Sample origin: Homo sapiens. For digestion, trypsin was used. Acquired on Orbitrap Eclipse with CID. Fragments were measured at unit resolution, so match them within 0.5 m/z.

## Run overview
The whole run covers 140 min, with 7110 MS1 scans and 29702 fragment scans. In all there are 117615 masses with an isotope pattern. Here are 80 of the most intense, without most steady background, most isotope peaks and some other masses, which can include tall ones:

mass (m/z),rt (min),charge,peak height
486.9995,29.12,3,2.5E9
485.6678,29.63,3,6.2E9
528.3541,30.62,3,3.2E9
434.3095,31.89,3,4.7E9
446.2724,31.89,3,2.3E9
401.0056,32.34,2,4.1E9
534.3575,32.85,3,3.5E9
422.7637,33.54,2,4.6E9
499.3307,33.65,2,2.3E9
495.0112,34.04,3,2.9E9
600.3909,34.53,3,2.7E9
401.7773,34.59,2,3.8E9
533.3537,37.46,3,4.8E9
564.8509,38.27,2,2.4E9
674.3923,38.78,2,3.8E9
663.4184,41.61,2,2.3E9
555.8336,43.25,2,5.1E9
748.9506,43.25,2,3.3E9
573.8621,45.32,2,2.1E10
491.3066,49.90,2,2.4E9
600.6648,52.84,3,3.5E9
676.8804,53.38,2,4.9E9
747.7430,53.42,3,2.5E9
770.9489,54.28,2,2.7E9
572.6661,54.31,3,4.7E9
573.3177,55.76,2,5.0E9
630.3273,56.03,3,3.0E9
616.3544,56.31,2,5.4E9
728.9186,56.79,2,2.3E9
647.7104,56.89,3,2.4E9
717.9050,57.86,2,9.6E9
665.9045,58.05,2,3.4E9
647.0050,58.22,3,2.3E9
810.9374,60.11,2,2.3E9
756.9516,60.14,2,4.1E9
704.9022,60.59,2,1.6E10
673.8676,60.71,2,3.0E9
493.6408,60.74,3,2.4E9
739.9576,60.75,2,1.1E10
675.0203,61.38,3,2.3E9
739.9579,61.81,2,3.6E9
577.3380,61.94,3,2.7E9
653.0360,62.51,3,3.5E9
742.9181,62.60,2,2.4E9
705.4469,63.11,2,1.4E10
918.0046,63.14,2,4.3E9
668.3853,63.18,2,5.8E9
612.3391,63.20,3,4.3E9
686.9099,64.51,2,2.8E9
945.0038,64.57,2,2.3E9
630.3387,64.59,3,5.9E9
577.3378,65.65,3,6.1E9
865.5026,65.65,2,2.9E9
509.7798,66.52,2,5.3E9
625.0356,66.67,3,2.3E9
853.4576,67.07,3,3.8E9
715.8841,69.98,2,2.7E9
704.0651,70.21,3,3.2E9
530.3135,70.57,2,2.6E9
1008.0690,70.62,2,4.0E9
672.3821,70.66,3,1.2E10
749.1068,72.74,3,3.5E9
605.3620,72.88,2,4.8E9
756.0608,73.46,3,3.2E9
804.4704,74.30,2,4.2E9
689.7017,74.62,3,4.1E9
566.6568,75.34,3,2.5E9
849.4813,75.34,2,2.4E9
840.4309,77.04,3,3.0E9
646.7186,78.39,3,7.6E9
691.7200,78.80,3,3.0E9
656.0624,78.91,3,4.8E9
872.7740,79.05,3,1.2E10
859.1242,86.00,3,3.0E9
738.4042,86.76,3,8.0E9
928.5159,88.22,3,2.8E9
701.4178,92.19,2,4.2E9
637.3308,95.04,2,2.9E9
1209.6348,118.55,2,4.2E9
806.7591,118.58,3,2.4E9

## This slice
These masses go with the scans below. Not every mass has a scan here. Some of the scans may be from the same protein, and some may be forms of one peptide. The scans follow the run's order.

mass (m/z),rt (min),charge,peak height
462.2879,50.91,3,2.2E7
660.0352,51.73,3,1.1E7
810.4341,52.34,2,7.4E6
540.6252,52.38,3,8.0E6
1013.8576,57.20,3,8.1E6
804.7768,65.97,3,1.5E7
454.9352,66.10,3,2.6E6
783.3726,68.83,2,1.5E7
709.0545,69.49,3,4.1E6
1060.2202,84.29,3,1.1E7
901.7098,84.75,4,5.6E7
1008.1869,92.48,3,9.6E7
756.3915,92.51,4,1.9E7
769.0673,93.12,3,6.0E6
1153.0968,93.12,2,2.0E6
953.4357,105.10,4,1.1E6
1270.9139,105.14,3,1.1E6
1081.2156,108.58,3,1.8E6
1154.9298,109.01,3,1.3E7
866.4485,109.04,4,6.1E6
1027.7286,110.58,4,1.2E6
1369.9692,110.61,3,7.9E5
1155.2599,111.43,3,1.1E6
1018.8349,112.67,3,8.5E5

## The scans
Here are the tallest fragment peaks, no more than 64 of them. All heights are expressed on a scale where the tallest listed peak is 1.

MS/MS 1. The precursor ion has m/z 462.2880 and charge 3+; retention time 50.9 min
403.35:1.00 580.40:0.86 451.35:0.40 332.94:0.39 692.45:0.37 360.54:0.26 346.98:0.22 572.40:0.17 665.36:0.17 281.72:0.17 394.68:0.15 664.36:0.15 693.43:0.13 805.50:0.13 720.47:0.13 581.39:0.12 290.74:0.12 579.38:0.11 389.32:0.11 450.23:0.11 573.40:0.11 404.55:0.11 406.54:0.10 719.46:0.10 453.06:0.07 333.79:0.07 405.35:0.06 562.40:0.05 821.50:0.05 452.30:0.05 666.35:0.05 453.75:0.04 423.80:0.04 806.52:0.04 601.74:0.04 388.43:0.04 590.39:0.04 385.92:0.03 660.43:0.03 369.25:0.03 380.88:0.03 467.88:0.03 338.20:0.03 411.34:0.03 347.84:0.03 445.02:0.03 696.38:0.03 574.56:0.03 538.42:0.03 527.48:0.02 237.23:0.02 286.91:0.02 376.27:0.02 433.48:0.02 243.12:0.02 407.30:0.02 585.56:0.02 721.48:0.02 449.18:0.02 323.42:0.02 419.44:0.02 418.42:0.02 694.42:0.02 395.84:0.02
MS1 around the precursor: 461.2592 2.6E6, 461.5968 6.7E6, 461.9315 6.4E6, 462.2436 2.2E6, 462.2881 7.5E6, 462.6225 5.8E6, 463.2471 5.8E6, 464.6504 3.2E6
Assignment: VHLTQLLEK[TMTpro]
Confidence in the match: probable
Fragment ions:
mz,ion
237.23,b2
346.98,b6^2+
403.35,b7^2+
451.35,y1 or b4
579.38,b5
580.40,y2
581.39,y2 13C
692.45,b6
693.43,y3
694.42,y3 13C
805.50,b7

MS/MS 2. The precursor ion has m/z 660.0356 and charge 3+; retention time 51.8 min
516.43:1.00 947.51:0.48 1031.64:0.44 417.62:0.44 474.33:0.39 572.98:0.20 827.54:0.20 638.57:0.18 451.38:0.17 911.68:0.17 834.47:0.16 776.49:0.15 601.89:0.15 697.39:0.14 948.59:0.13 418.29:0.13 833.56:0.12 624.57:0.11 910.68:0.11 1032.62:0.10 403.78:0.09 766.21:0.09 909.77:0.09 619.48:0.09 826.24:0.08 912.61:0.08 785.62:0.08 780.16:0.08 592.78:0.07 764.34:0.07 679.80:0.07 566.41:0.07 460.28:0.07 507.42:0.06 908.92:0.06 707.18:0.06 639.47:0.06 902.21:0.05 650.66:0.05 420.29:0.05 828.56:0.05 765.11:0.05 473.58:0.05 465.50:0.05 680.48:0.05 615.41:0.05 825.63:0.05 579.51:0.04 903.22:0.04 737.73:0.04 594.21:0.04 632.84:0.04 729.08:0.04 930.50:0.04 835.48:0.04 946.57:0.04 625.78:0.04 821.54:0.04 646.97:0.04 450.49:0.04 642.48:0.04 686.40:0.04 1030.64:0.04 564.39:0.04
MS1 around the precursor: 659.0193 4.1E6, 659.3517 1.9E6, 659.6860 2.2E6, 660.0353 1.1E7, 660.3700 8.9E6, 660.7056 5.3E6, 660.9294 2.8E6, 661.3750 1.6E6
Assignment: [TMTpro]-DYNHLPTGPLDK[TMTpro]
Confidence in the match: secure
Fragment ions:
mz,ion
417.62,b4^2+ or y5^2+
420.29,b1
451.38,y1
474.33,b5^2+
516.43,y7^2+
566.41,y2
572.98,y8^2+
601.89,b8^2+
697.39,b3
776.49,y4
780.16,y11^2+
833.56,y5
834.47,b4
835.48,b4 13C
930.50,b5-17
947.51,b5
948.59,b5 13C
1031.64,y7
1032.62,y7 13C

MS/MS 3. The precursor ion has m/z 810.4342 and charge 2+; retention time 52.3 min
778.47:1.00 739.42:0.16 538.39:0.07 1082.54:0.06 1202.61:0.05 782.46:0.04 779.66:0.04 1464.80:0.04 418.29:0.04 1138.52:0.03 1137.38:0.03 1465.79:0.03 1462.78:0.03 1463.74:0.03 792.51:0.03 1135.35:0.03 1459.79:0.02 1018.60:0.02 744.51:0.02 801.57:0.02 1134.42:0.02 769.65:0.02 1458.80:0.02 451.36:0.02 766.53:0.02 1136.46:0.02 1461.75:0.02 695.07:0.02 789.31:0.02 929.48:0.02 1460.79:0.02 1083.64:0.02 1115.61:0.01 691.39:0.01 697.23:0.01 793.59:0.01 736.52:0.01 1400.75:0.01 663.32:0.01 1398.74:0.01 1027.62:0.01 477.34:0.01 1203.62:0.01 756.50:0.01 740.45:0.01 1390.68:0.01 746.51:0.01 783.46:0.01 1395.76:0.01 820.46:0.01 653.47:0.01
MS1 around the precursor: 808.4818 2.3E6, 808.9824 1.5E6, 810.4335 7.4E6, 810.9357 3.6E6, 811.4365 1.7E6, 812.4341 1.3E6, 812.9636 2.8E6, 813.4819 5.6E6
Assignment: [TMTpro]-ISWEM[Oxidation]DSK[TMTpro]
Confidence in the match: probable
Fragment ions:
mz,ion
418.29,b1
451.36,y1
538.39,y2
782.46,y4-18
792.51,a4
801.57,parent-18^2+
820.46,b4
1082.54,b6
1083.64,b6 13C
1202.61,y7
1203.62,y7 13C

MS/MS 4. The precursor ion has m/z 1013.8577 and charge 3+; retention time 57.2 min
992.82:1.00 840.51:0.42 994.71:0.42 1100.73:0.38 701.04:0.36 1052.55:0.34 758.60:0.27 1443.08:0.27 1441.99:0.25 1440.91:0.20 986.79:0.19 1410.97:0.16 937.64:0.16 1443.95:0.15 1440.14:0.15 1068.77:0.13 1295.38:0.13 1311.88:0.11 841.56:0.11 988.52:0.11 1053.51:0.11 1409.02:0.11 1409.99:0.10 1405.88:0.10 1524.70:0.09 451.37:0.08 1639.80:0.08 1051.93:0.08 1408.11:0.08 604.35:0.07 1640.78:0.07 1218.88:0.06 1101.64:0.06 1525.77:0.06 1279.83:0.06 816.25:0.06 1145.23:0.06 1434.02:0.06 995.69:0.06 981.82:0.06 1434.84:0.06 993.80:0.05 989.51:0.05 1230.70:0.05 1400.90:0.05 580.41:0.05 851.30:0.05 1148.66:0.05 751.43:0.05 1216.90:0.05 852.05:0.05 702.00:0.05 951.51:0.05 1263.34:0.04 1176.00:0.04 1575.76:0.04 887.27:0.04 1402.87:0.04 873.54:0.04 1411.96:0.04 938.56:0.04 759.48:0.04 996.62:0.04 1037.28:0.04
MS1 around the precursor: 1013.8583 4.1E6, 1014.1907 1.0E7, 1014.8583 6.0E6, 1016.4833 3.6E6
Assignment: [TMTpro]-LGEM[Oxidation]WN[Deamidated]NTAADDK[TMTpro]QPYEK[TMTpro]
Confidence in the match: secure
Fragment ions:
mz,ion
451.37,y1
580.41,y2
604.35,b3
701.04,y6^2+
751.43,b4
758.60,y7^2+
840.51,y4
841.56,y4 13C
887.27,y10^2+
937.64,y11^2+ or b5
951.51,y5-17
994.71,y12^2+
1052.55,b6
1053.51,b6 13C
1100.73,b14^2+
1145.23,y14^2+
1148.66,b7-18
1218.88,y15^2+
1230.70,b16^2+
1295.38,b17^2+
1311.88,y17^2+
1400.90,y6
1524.70,b11
1525.77,b11 13C
1639.80,b12
1640.78,b12 13C

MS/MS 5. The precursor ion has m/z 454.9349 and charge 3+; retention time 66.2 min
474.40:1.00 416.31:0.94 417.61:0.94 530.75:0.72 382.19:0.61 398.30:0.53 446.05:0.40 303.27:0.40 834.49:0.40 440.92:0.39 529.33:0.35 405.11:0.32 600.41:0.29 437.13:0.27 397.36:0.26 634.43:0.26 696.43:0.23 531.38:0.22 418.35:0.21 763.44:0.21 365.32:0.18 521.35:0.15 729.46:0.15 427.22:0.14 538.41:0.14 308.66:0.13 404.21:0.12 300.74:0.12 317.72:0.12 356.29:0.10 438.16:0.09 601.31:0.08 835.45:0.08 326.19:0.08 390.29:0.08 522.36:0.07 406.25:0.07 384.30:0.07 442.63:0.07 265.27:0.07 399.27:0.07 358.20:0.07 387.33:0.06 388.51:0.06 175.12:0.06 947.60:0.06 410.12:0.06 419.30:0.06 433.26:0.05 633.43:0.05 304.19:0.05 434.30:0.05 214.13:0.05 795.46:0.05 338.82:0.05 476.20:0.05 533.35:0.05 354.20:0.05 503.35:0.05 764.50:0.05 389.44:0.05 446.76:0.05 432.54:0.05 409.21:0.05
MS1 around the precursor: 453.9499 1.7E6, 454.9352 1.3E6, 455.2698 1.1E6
Assignment: [TMTpro]-ESLEALLQR
Confidence in the match: secure
Fragment ions:
mz,ion
175.12,y1
265.27,y4^2+
300.74,y5^2+
303.27,y2
317.72,b3^2+
356.29,y6-18^2+
365.32,y6^2+
382.19,b4^2+
398.30,y3-18
416.31,y3
417.61,b5^2+
474.40,b6^2+
503.35,b2-18
521.35,b2
529.33,y4
530.75,b7^2+
600.41,y5
601.31,y5 13C
634.43,b3
729.46,y6
763.44,b4
764.50,b4 13C
834.49,b5
835.45,b5 13C
947.60,b6

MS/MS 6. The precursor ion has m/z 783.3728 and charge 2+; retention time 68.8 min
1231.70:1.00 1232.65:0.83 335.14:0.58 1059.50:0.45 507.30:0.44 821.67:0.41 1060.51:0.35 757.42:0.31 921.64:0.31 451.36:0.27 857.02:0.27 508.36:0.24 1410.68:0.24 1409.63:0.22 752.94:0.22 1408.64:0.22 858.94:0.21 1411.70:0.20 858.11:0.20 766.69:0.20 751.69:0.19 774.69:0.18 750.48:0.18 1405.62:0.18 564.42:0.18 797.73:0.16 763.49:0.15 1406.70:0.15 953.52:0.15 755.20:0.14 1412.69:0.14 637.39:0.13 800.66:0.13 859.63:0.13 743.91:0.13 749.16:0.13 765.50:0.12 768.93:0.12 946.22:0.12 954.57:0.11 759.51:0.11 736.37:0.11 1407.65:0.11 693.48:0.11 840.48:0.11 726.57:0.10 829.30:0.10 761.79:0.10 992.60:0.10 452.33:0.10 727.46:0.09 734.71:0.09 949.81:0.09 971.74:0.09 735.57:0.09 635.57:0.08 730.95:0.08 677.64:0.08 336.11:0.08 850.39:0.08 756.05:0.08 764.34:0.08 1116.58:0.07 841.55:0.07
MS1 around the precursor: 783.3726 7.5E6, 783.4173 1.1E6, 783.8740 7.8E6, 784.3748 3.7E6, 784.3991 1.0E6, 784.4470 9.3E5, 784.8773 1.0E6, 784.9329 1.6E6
Assignment: [TMTpro]-SDWFLYDC[Carbamidomethyl]R
Confidence in the match: secure
Fragment ions:
mz,ion
335.14,y2
507.30,b2
693.48,b3
726.57,y5
774.69,parent-18^2+
840.48,b4
841.55,b4 13C
953.52,b5
954.57,b5 13C
1059.50,y7
1060.51,y7 13C
1116.58,b6
1231.70,b7
1232.65,b7 13C

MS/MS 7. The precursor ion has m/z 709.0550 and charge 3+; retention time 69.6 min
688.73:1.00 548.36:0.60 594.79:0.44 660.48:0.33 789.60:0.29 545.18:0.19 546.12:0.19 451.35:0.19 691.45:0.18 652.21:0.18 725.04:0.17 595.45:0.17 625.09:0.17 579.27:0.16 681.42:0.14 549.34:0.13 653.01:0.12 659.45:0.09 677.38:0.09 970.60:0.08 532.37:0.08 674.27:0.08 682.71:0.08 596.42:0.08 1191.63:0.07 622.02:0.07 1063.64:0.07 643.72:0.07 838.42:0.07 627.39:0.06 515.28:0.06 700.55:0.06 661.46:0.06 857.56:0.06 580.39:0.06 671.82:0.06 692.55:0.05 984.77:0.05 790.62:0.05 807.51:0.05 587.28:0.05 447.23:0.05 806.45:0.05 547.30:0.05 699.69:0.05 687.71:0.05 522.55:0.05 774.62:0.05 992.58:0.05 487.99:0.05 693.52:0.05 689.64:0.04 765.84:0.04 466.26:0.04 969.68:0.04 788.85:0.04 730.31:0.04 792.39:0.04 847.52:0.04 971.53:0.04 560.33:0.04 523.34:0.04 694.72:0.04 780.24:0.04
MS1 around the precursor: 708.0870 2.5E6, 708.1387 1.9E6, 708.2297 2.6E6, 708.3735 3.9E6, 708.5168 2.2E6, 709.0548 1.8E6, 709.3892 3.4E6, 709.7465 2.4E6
Assignment: [TMTpro]-NLMESLAQGAEEPK[TMTpro]
Confidence in the match: secure
Fragment ions:
mz,ion
451.35,y1
515.28,b2-17
532.37,b2 or b7^2+
548.36,y2
549.34,y2 13C
625.09,b9^2+
659.45,y3-18
660.48,b10^2+
677.38,y3
725.04,b11^2+
789.60,b12^2+
792.39,b4
806.45,y4
992.58,b6
1063.64,b7
1191.63,b8

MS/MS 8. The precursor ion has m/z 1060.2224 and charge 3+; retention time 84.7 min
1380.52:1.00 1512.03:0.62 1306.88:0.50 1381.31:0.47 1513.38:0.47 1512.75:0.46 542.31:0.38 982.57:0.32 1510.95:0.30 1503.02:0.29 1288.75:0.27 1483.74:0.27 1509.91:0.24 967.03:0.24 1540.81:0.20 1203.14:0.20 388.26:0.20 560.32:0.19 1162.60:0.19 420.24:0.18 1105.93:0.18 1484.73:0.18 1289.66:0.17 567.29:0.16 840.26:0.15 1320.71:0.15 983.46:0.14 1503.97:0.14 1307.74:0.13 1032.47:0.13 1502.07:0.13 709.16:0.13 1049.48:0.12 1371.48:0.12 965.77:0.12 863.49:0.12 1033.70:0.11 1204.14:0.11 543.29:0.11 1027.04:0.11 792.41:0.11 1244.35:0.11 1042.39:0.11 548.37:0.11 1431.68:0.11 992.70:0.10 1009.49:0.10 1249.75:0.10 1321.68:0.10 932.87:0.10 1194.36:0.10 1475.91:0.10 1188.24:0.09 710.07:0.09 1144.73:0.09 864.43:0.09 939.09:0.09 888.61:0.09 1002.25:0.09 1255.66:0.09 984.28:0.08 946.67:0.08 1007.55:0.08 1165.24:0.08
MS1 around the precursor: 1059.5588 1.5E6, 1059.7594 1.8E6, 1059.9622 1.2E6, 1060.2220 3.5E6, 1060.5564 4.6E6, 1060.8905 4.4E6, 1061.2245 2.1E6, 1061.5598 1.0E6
Assignment: [TMTpro]-DFPGAAGEISAYGPGLVSIAVVQDGDGRR
Confidence in the match: secure
Fragment ions:
mz,ion
388.26,y3
420.24,b1
542.31,y5-18
560.32,y5
567.29,b2
792.41,b5
863.49,b6
965.77,y19^2+
1009.49,y20^2+
1049.48,b8
1162.60,b9
1194.36,y24^2+
1255.66,y12-17
1306.88,y27^2+
1320.71,b11
1321.68,b11 13C
1380.52,y28^2+
1483.74,b12
1503.02,b28^2+
1512.75,a13
1540.81,b13

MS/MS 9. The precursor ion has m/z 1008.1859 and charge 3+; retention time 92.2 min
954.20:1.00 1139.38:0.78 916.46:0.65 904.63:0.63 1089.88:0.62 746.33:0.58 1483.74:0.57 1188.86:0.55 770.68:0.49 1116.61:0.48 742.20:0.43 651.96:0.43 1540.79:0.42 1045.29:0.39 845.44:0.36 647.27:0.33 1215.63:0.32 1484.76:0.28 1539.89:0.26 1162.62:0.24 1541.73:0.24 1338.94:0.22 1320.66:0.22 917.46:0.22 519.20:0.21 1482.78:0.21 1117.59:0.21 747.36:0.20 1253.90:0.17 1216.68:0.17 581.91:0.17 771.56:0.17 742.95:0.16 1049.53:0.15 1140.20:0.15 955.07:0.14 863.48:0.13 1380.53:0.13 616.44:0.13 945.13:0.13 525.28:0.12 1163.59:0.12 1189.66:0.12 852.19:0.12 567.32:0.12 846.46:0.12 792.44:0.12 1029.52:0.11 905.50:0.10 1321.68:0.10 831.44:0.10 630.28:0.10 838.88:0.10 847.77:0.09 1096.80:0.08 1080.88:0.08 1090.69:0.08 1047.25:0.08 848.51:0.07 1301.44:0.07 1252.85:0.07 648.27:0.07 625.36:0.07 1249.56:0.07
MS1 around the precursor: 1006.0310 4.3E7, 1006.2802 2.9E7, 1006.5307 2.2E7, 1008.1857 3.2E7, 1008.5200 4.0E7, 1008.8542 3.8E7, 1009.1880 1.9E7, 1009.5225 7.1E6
Compared with scan 8, this peptide measures about 156.11 Da lighter. The peaks in common include that scan's b2, b5, b6, b8, b9, b11, b12 and b13.
Assignment: [TMTpro]-DFPGAAGEISAYGPGLVSIAVVQDGDGR
Confidence in the match: secure
Fragment ions:
mz,ion
519.20,y5
525.28,b8^2+
567.32,b2
625.36,b10^2+
630.28,y6-17
647.27,y6
648.27,y6 13C
742.20,y15^2+
746.33,y7
747.36,y7 13C
770.68,y16^2+
792.44,b5
838.88,b15-18^2+
845.44,y8
846.46,y8 13C
852.19,y17^2+
863.48,b6
904.63,b16^2+
916.46,y9
917.46,y9 13C
945.13,b17-18^2+
954.20,b17^2+
1029.52,y10
1045.29,b19-18^2+
1049.53,b8
1089.88,b20^2+
1116.61,y11
1117.59,y11 13C
1139.38,b21^2+
1162.62,b9
1163.59,b9 13C
1188.86,b22^2+
1215.63,y12
1216.68,y12 13C
1249.56,b10
1252.85,b23^2+
1301.44,b24-18^2+
1320.66,b11
1321.68,b11 13C
1338.94,b25^2+
1482.78,y15
1483.74,b12
1484.76,b12 13C
1539.89,y16
1540.79,b13
1541.73,b13 13C

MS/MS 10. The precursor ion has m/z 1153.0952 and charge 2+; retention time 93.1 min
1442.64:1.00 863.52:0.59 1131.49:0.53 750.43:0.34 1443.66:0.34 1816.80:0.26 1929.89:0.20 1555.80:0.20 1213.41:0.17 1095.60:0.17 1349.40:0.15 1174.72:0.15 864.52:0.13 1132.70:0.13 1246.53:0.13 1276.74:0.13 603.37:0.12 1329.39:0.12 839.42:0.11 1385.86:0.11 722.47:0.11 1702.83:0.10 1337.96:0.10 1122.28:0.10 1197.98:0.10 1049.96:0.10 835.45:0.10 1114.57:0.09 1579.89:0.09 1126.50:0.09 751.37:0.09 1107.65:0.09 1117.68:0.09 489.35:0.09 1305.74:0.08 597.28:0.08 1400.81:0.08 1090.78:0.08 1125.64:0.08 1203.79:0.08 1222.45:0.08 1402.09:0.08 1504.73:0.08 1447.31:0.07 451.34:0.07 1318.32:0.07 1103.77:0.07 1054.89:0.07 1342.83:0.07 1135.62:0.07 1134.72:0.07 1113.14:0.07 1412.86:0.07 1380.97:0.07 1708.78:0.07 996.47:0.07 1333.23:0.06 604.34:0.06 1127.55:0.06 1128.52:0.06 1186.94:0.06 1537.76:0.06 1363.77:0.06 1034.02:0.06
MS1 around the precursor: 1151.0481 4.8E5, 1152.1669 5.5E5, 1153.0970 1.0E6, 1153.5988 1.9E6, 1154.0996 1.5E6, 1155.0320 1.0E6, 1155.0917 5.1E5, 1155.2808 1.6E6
Assignment: [TMTpro]-AINFLPVDYEIEYVC[Carbamidomethyl]R
Confidence in the match: secure
Fragment ions:
mz,ion
489.35,b2
597.28,y4
603.37,b3
722.47,a4
750.43,b4
751.37,b4 13C
835.45,a5
839.42,y6
863.52,b5
864.52,b5 13C
1114.57,y8-17
1131.49,y8
1174.72,b8
1246.53,y9
1442.64,y11
1443.66,y11 13C
1537.76,y12-18
1555.80,y12
1579.89,b11
1702.83,y13
1708.78,b12
1816.80,y14
1929.89,y15

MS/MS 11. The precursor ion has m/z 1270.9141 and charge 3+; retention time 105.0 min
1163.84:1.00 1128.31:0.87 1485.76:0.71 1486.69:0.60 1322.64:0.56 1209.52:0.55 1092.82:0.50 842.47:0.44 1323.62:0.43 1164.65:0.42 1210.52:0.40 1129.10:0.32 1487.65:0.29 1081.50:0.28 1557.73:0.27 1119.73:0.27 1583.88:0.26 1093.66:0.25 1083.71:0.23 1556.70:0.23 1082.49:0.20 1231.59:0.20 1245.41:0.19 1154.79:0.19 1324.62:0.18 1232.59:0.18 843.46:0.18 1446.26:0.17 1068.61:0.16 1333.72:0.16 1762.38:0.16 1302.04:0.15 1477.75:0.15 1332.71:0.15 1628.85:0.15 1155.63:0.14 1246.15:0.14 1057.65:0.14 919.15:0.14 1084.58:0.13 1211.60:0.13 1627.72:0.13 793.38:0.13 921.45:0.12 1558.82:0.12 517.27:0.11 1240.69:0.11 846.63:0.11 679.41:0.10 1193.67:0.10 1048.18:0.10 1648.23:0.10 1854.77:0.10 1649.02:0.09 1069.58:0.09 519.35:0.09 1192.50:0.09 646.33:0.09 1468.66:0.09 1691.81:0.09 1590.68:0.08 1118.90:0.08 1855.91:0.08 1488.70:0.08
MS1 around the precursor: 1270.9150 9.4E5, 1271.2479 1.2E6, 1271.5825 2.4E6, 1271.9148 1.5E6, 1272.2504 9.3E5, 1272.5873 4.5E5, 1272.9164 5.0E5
Assignment: [TMTpro]-TIC[Carbamidomethyl]YPEYTGSNTYEEAAAYIQC[Carbamidomethyl]QFEDLNR
Confidence in the match: secure
Fragment ions:
mz,ion
517.27,y4
519.35,b2
646.33,y5
679.41,b3
793.38,y6
842.47,b4
843.46,b4 13C
921.45,y7
1048.18,b15-18^2+
1068.61,b6
1069.58,b6 13C
1081.50,y8
1082.49,y8 13C
1083.71,b16-18^2+
1092.82,b16^2+
1128.31,b17^2+
1154.79,b18-18^2+
1163.84,b18^2+
1192.50,y9-17
1209.52,y9
1210.52,y9 13C
1231.59,b7
1232.59,b7 13C
1245.41,b19^2+
1322.64,y10
1323.62,y10 13C
1332.71,b8
1468.66,y11-17
1485.76,y11
1486.69,y11 13C
1556.70,y12
1557.73,y26-18^2+
1590.68,b11
1627.72,y13
1628.85,y13 13C
1691.81,b12
1854.77,b13
1855.91,b13 13C

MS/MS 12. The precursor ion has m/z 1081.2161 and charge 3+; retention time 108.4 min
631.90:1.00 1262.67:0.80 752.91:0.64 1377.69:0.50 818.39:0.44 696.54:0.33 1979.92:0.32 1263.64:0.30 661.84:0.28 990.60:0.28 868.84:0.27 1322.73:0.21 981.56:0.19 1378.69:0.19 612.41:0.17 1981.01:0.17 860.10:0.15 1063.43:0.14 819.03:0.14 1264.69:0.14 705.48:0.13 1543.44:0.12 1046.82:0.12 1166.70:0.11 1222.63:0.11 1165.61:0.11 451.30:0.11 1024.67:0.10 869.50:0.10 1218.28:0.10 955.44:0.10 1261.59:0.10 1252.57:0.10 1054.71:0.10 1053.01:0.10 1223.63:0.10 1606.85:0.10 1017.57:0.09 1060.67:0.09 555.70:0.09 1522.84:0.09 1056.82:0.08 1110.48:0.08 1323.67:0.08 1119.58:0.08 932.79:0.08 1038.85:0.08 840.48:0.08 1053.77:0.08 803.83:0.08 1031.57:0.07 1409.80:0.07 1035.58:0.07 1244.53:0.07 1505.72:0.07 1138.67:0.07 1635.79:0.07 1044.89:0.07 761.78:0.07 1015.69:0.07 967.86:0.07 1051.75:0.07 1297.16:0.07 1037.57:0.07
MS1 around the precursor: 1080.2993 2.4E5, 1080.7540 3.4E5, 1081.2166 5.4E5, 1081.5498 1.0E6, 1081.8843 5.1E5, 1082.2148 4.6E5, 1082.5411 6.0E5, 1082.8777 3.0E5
Assignment: [TMTpro]-QQC[Carbamidomethyl]MEELVSLITQDPPLDMEEK[TMTpro]
Confidence in the match: secure
Fragment ions:
mz,ion
451.30,y1
612.41,b7^2+
631.90,y8^2+
661.84,b8^2+
705.48,b9^2+
803.83,y11^2+
818.39,b11^2+
840.48,y4
868.84,b12^2+
932.79,b13^2+
955.44,y5
981.56,b5 or b14-18^2+
990.60,b14^2+
1038.85,b15^2+
1110.48,b6
1165.61,y7
1244.53,y8-18
1261.59,y19^2+
1262.67,y8
1263.64,y8 13C
1322.73,b8
1323.67,b8 13C
1377.69,y9
1378.69,y9 13C
1409.80,b9
1522.84,b10
1606.85,y11
1635.79,b11
1979.92,b14
1981.01,b14 13C

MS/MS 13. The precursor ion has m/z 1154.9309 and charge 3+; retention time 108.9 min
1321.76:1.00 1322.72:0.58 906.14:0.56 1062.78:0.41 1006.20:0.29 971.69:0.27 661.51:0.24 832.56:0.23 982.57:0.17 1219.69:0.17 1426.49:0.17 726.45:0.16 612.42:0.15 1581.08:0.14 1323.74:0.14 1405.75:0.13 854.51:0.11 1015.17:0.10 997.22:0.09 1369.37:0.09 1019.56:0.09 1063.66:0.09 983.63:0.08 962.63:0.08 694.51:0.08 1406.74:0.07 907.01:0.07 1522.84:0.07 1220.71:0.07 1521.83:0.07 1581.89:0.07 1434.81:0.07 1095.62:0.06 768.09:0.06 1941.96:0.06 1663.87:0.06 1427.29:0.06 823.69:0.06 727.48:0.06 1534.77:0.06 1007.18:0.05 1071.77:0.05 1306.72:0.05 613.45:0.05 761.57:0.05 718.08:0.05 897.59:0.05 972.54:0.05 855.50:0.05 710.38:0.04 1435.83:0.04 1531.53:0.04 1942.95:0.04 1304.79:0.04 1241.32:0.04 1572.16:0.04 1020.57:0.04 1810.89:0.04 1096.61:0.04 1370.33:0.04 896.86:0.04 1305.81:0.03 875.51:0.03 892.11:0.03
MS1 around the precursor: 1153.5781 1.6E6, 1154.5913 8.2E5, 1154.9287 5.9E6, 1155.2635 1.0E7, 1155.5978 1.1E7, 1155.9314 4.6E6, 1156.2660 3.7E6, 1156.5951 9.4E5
Assignment: [TMTpro]-LDLDNSGSLSVEEFMSLPELQQNPLVQR
Confidence in the match: secure
Fragment ions:
mz,ion
612.42,y5
613.45,y5 13C
661.51,y11^2+
718.08,y12^2+
726.45,y6
727.48,y6 13C
832.56,b13^2+
854.51,y7
855.50,y7 13C
875.51,b5
906.14,b14^2+
971.69,b15^2+
982.57,y8
983.63,y8 13C
1006.20,b16-18^2+
1015.17,b16^2+
1019.56,b7
1062.78,b17-18^2+
1071.77,b17^2+
1095.62,y9
1096.61,y9 13C
1219.69,b9
1220.71,b9 13C
1241.32,b20^2+
1304.79,y11-17
1305.81,y11-17 13C
1306.72,b10
1321.76,y11
1322.72,y11 13C
1369.37,b22^2+
1405.75,b11
1406.74,b11 13C
1426.49,b23^2+
1434.81,y12
1435.83,y12 13C
1521.83,y13
1531.53,b25^2+
1534.77,b12
1581.08,b26^2+
1663.87,b13
1810.89,b14
1941.96,b15
1942.95,b15 13C

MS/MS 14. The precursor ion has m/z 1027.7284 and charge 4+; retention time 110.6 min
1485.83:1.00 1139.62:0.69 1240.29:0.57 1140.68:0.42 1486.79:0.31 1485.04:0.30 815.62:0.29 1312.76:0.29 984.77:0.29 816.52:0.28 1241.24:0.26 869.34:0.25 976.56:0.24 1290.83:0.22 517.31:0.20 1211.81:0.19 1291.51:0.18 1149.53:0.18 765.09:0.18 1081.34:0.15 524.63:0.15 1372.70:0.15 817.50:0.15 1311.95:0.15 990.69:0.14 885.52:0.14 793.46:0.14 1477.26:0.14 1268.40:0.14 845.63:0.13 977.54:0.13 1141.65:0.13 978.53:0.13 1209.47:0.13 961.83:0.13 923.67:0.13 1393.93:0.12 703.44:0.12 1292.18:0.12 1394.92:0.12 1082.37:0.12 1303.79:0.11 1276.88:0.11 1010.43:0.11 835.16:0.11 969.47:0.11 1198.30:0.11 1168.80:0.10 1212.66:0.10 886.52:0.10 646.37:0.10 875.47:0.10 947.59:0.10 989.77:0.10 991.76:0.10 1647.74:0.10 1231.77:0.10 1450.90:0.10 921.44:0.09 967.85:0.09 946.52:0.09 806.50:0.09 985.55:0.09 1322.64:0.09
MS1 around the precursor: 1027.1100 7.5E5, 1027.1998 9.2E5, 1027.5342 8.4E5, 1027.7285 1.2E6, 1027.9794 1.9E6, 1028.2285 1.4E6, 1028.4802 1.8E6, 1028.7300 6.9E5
Compared with scan 11, the neutral mass is about 297.16 Da heavier. The peaks in common include that scan's y4, y5, y6, y7, y8, y9, y10 and y11. Moved by the same mass, divided by the ion's charge: scan 11's b3 to 976.56 (b6 here), b4 to 1139.62 (b7 here), b17^2+ to 1276.88 (b20^2+ here), b19^2+ to 1393.93 (b22^2+ here).
Assignment: [TMTpro]-SPLTIC[Carbamidomethyl]YPEYTGSNTYEEAAAYIQC[Carbamidomethyl]QFEDLNR
Confidence in the match: secure
Fragment ions:
mz,ion
517.31,y4
646.37,y5
703.44,b4
793.46,y6
921.44,y7
976.56,b6
977.54,b6 13C
1081.34,y8
1082.37,y8 13C
1139.62,b7
1140.68,b7 13C
1209.47,y9
1211.81,y20^2+
1240.29,y21^2+
1276.88,b20^2+
1290.83,y22^2+
1322.64,y10
1393.93,b22^2+
1485.04,y25^2+
1485.83,y11
1486.79,y11 13C

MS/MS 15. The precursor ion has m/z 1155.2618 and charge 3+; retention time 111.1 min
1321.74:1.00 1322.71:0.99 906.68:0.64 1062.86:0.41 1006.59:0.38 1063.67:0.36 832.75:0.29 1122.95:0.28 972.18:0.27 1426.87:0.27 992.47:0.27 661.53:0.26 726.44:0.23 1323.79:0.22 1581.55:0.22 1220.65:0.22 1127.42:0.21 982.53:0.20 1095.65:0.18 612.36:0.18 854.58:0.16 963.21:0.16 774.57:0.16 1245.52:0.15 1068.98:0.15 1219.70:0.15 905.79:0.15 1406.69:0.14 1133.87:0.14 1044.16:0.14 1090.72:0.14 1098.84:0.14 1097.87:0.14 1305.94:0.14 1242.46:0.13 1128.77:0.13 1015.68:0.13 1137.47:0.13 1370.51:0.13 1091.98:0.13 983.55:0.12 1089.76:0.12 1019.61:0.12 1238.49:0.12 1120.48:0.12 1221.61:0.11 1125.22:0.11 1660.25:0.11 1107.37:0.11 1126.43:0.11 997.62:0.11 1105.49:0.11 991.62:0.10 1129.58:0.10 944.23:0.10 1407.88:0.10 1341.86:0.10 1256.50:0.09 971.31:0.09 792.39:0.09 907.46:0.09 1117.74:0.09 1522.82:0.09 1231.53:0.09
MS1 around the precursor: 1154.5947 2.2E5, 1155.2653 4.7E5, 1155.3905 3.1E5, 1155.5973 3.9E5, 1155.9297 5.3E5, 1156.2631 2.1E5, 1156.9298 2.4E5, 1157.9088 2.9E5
Relative to scan 13, the neutral mass is about 0.99 Da heavier. Recurring here: scan 13's b26^2+, y5, y6, y7, y8, y9, y11 and y11^2+.
Assignment: [TMTpro]-LDLDN[Deamidated]SGSLSVEEFMSLPELQQNPLVQR
Confidence in the match: favoured
Fragment ions:
mz,ion
612.36,y5
661.53,y11^2+
726.44,y6
854.58,y7
906.68,b14^2+
963.21,b15-18^2+
972.18,b15^2+
982.53,y8
983.55,y8 13C
1006.59,b16-18^2+
1015.68,b16^2+
1062.86,b17-18^2+
1095.65,y9
1120.48,b18^2+
1220.65,b9
1221.61,b9 13C
1305.94,b21^2+
1321.74,y11
1322.71,y11 13C
1406.69,b11
1407.88,b11 13C
1426.87,b23^2+
1522.82,b25-18^2+
1581.55,b26^2+

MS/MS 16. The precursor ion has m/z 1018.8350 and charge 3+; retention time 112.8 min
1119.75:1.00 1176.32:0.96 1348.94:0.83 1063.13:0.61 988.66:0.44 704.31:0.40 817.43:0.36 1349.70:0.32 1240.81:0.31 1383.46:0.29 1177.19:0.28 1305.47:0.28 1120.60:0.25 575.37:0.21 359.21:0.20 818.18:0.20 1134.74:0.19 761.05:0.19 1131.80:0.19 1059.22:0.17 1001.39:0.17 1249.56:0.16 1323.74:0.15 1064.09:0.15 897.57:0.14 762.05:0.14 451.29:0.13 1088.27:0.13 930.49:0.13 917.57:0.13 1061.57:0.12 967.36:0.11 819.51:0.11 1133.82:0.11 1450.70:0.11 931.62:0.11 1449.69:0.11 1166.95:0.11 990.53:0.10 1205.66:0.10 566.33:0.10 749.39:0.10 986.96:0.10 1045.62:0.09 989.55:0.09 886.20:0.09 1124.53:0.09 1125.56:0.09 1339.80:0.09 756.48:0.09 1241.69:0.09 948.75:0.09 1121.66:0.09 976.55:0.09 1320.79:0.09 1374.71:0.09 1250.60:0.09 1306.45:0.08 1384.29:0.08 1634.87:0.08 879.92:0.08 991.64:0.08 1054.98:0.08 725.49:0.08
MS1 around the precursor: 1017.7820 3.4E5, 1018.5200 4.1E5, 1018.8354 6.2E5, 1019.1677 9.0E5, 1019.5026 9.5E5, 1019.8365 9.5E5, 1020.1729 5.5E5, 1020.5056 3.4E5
Assignment: [TMTpro]-C[Carbamidomethyl]QGVSDQAVAEALC[Carbamidomethyl]SIMLLEESSPR
Confidence in the match: probable
Fragment ions:
mz,ion
359.21,y3
575.37,y5
704.31,y6
725.49,b11^2+
749.39,b4
761.05,b12^2+
817.43,y7
897.57,b14^2+
930.49,y8
988.66,y18^2+
1054.98,b17-17^2+
1061.57,y9
1063.13,b17^2+
1119.75,b18^2+
1176.32,b19^2+
1240.81,b20^2+
1249.56,b9
1250.60,b9 13C
1305.47,b21^2+
1320.79,b10
1339.80,b22-18^2+
1348.94,b22^2+
1449.69,b11
1450.70,b11 13C

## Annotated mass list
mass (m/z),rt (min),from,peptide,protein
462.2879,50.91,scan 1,VHLTQLLEK[TMTpro],PHYHIPL
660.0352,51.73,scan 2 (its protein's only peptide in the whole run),[TMTpro]-DYNHLPTGPLDK[TMTpro],DMAC2L (rests on one peptide)
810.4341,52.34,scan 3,[TMTpro]-ISWEM[Oxidation]DSK[TMTpro],PHYHIPL
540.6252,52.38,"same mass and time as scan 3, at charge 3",[TMTpro]-ISWEM[Oxidation]DSK[TMTpro],PHYHIPL
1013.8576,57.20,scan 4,[TMTpro]-LGEM[Oxidation]WN[Deamidated]NTAADDK[TMTpro]QPYEK[TMTpro],HMGB1
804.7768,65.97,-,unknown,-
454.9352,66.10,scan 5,[TMTpro]-ESLEALLQR,PRPF6
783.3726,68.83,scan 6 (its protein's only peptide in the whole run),[TMTpro]-SDWFLYDC[Carbamidomethyl]R,TMEM221 (rests on one peptide)
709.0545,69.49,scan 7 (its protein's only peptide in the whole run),[TMTpro]-NLMESLAQGAEEPK[TMTpro],MAP3K5 (rests on one peptide)
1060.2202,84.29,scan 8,[TMTpro]-DFPGAAGEISAYGPGLVSIAVVQDGDGRR,EPB41L2
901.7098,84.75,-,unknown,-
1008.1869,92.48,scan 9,[TMTpro]-DFPGAAGEISAYGPGLVSIAVVQDGDGR,EPB41L2
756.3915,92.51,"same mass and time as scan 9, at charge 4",[TMTpro]-DFPGAAGEISAYGPGLVSIAVVQDGDGR,EPB41L2
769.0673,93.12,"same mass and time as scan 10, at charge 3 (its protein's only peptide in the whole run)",[TMTpro]-AINFLPVDYEIEYVC[Carbamidomethyl]R,GABBR1 (rests on one peptide)
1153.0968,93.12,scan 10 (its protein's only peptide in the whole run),[TMTpro]-AINFLPVDYEIEYVC[Carbamidomethyl]R,GABBR1 (rests on one peptide)
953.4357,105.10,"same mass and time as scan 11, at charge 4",[TMTpro]-TIC[Carbamidomethyl]YPEYTGSNTYEEAAAYIQC[Carbamidomethyl]QFEDLNR,GNAI3
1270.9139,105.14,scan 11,[TMTpro]-TIC[Carbamidomethyl]YPEYTGSNTYEEAAAYIQC[Carbamidomethyl]QFEDLNR,GNAI3
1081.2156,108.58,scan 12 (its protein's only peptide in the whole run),[TMTpro]-QQC[Carbamidomethyl]MEELVSLITQDPPLDMEEK[TMTpro],PPP6R2 (rests on one peptide)
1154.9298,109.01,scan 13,[TMTpro]-LDLDNSGSLSVEEFMSLPELQQNPLVQR,PPP3R1
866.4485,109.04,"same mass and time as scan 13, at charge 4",[TMTpro]-LDLDNSGSLSVEEFMSLPELQQNPLVQR,PPP3R1
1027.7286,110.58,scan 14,[TMTpro]-SPLTIC[Carbamidomethyl]YPEYTGSNTYEEAAAYIQC[Carbamidomethyl]QFEDLNR,GNAI3
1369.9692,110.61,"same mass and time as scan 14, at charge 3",[TMTpro]-SPLTIC[Carbamidomethyl]YPEYTGSNTYEEAAAYIQC[Carbamidomethyl]QFEDLNR,GNAI3
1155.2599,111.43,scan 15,[TMTpro]-LDLDN[Deamidated]SGSLSVEEFMSLPELQQNPLVQR (uncertain),"PPP3R1, if the peptide is right"
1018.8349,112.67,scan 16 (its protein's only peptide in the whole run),[TMTpro]-C[Carbamidomethyl]QGVSDQAVAEALC[Carbamidomethyl]SIMLLEESSPR,COG1 (rests on one peptide)

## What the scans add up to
- Scans 1 and 3: 2 peptides of Phytanoyl-CoA hydroxylase-interacting protein-like (PHYHIPL, Q96FC7). These scans cover residues 68-75 and 164-172 of its 376 residues.
- Scans 8 and 9: 2 peptides of Band 4.1-like protein 2 (EPB41L2, O43491). These scans cover residues 566-594 of its 1005 residues.
- Scans 11 and 14: 2 peptides of Guanine nucleotide-binding protein G(i) subunit alpha-3 (GNAI3, P08754). These scans cover residues 281-312 of its 354 residues.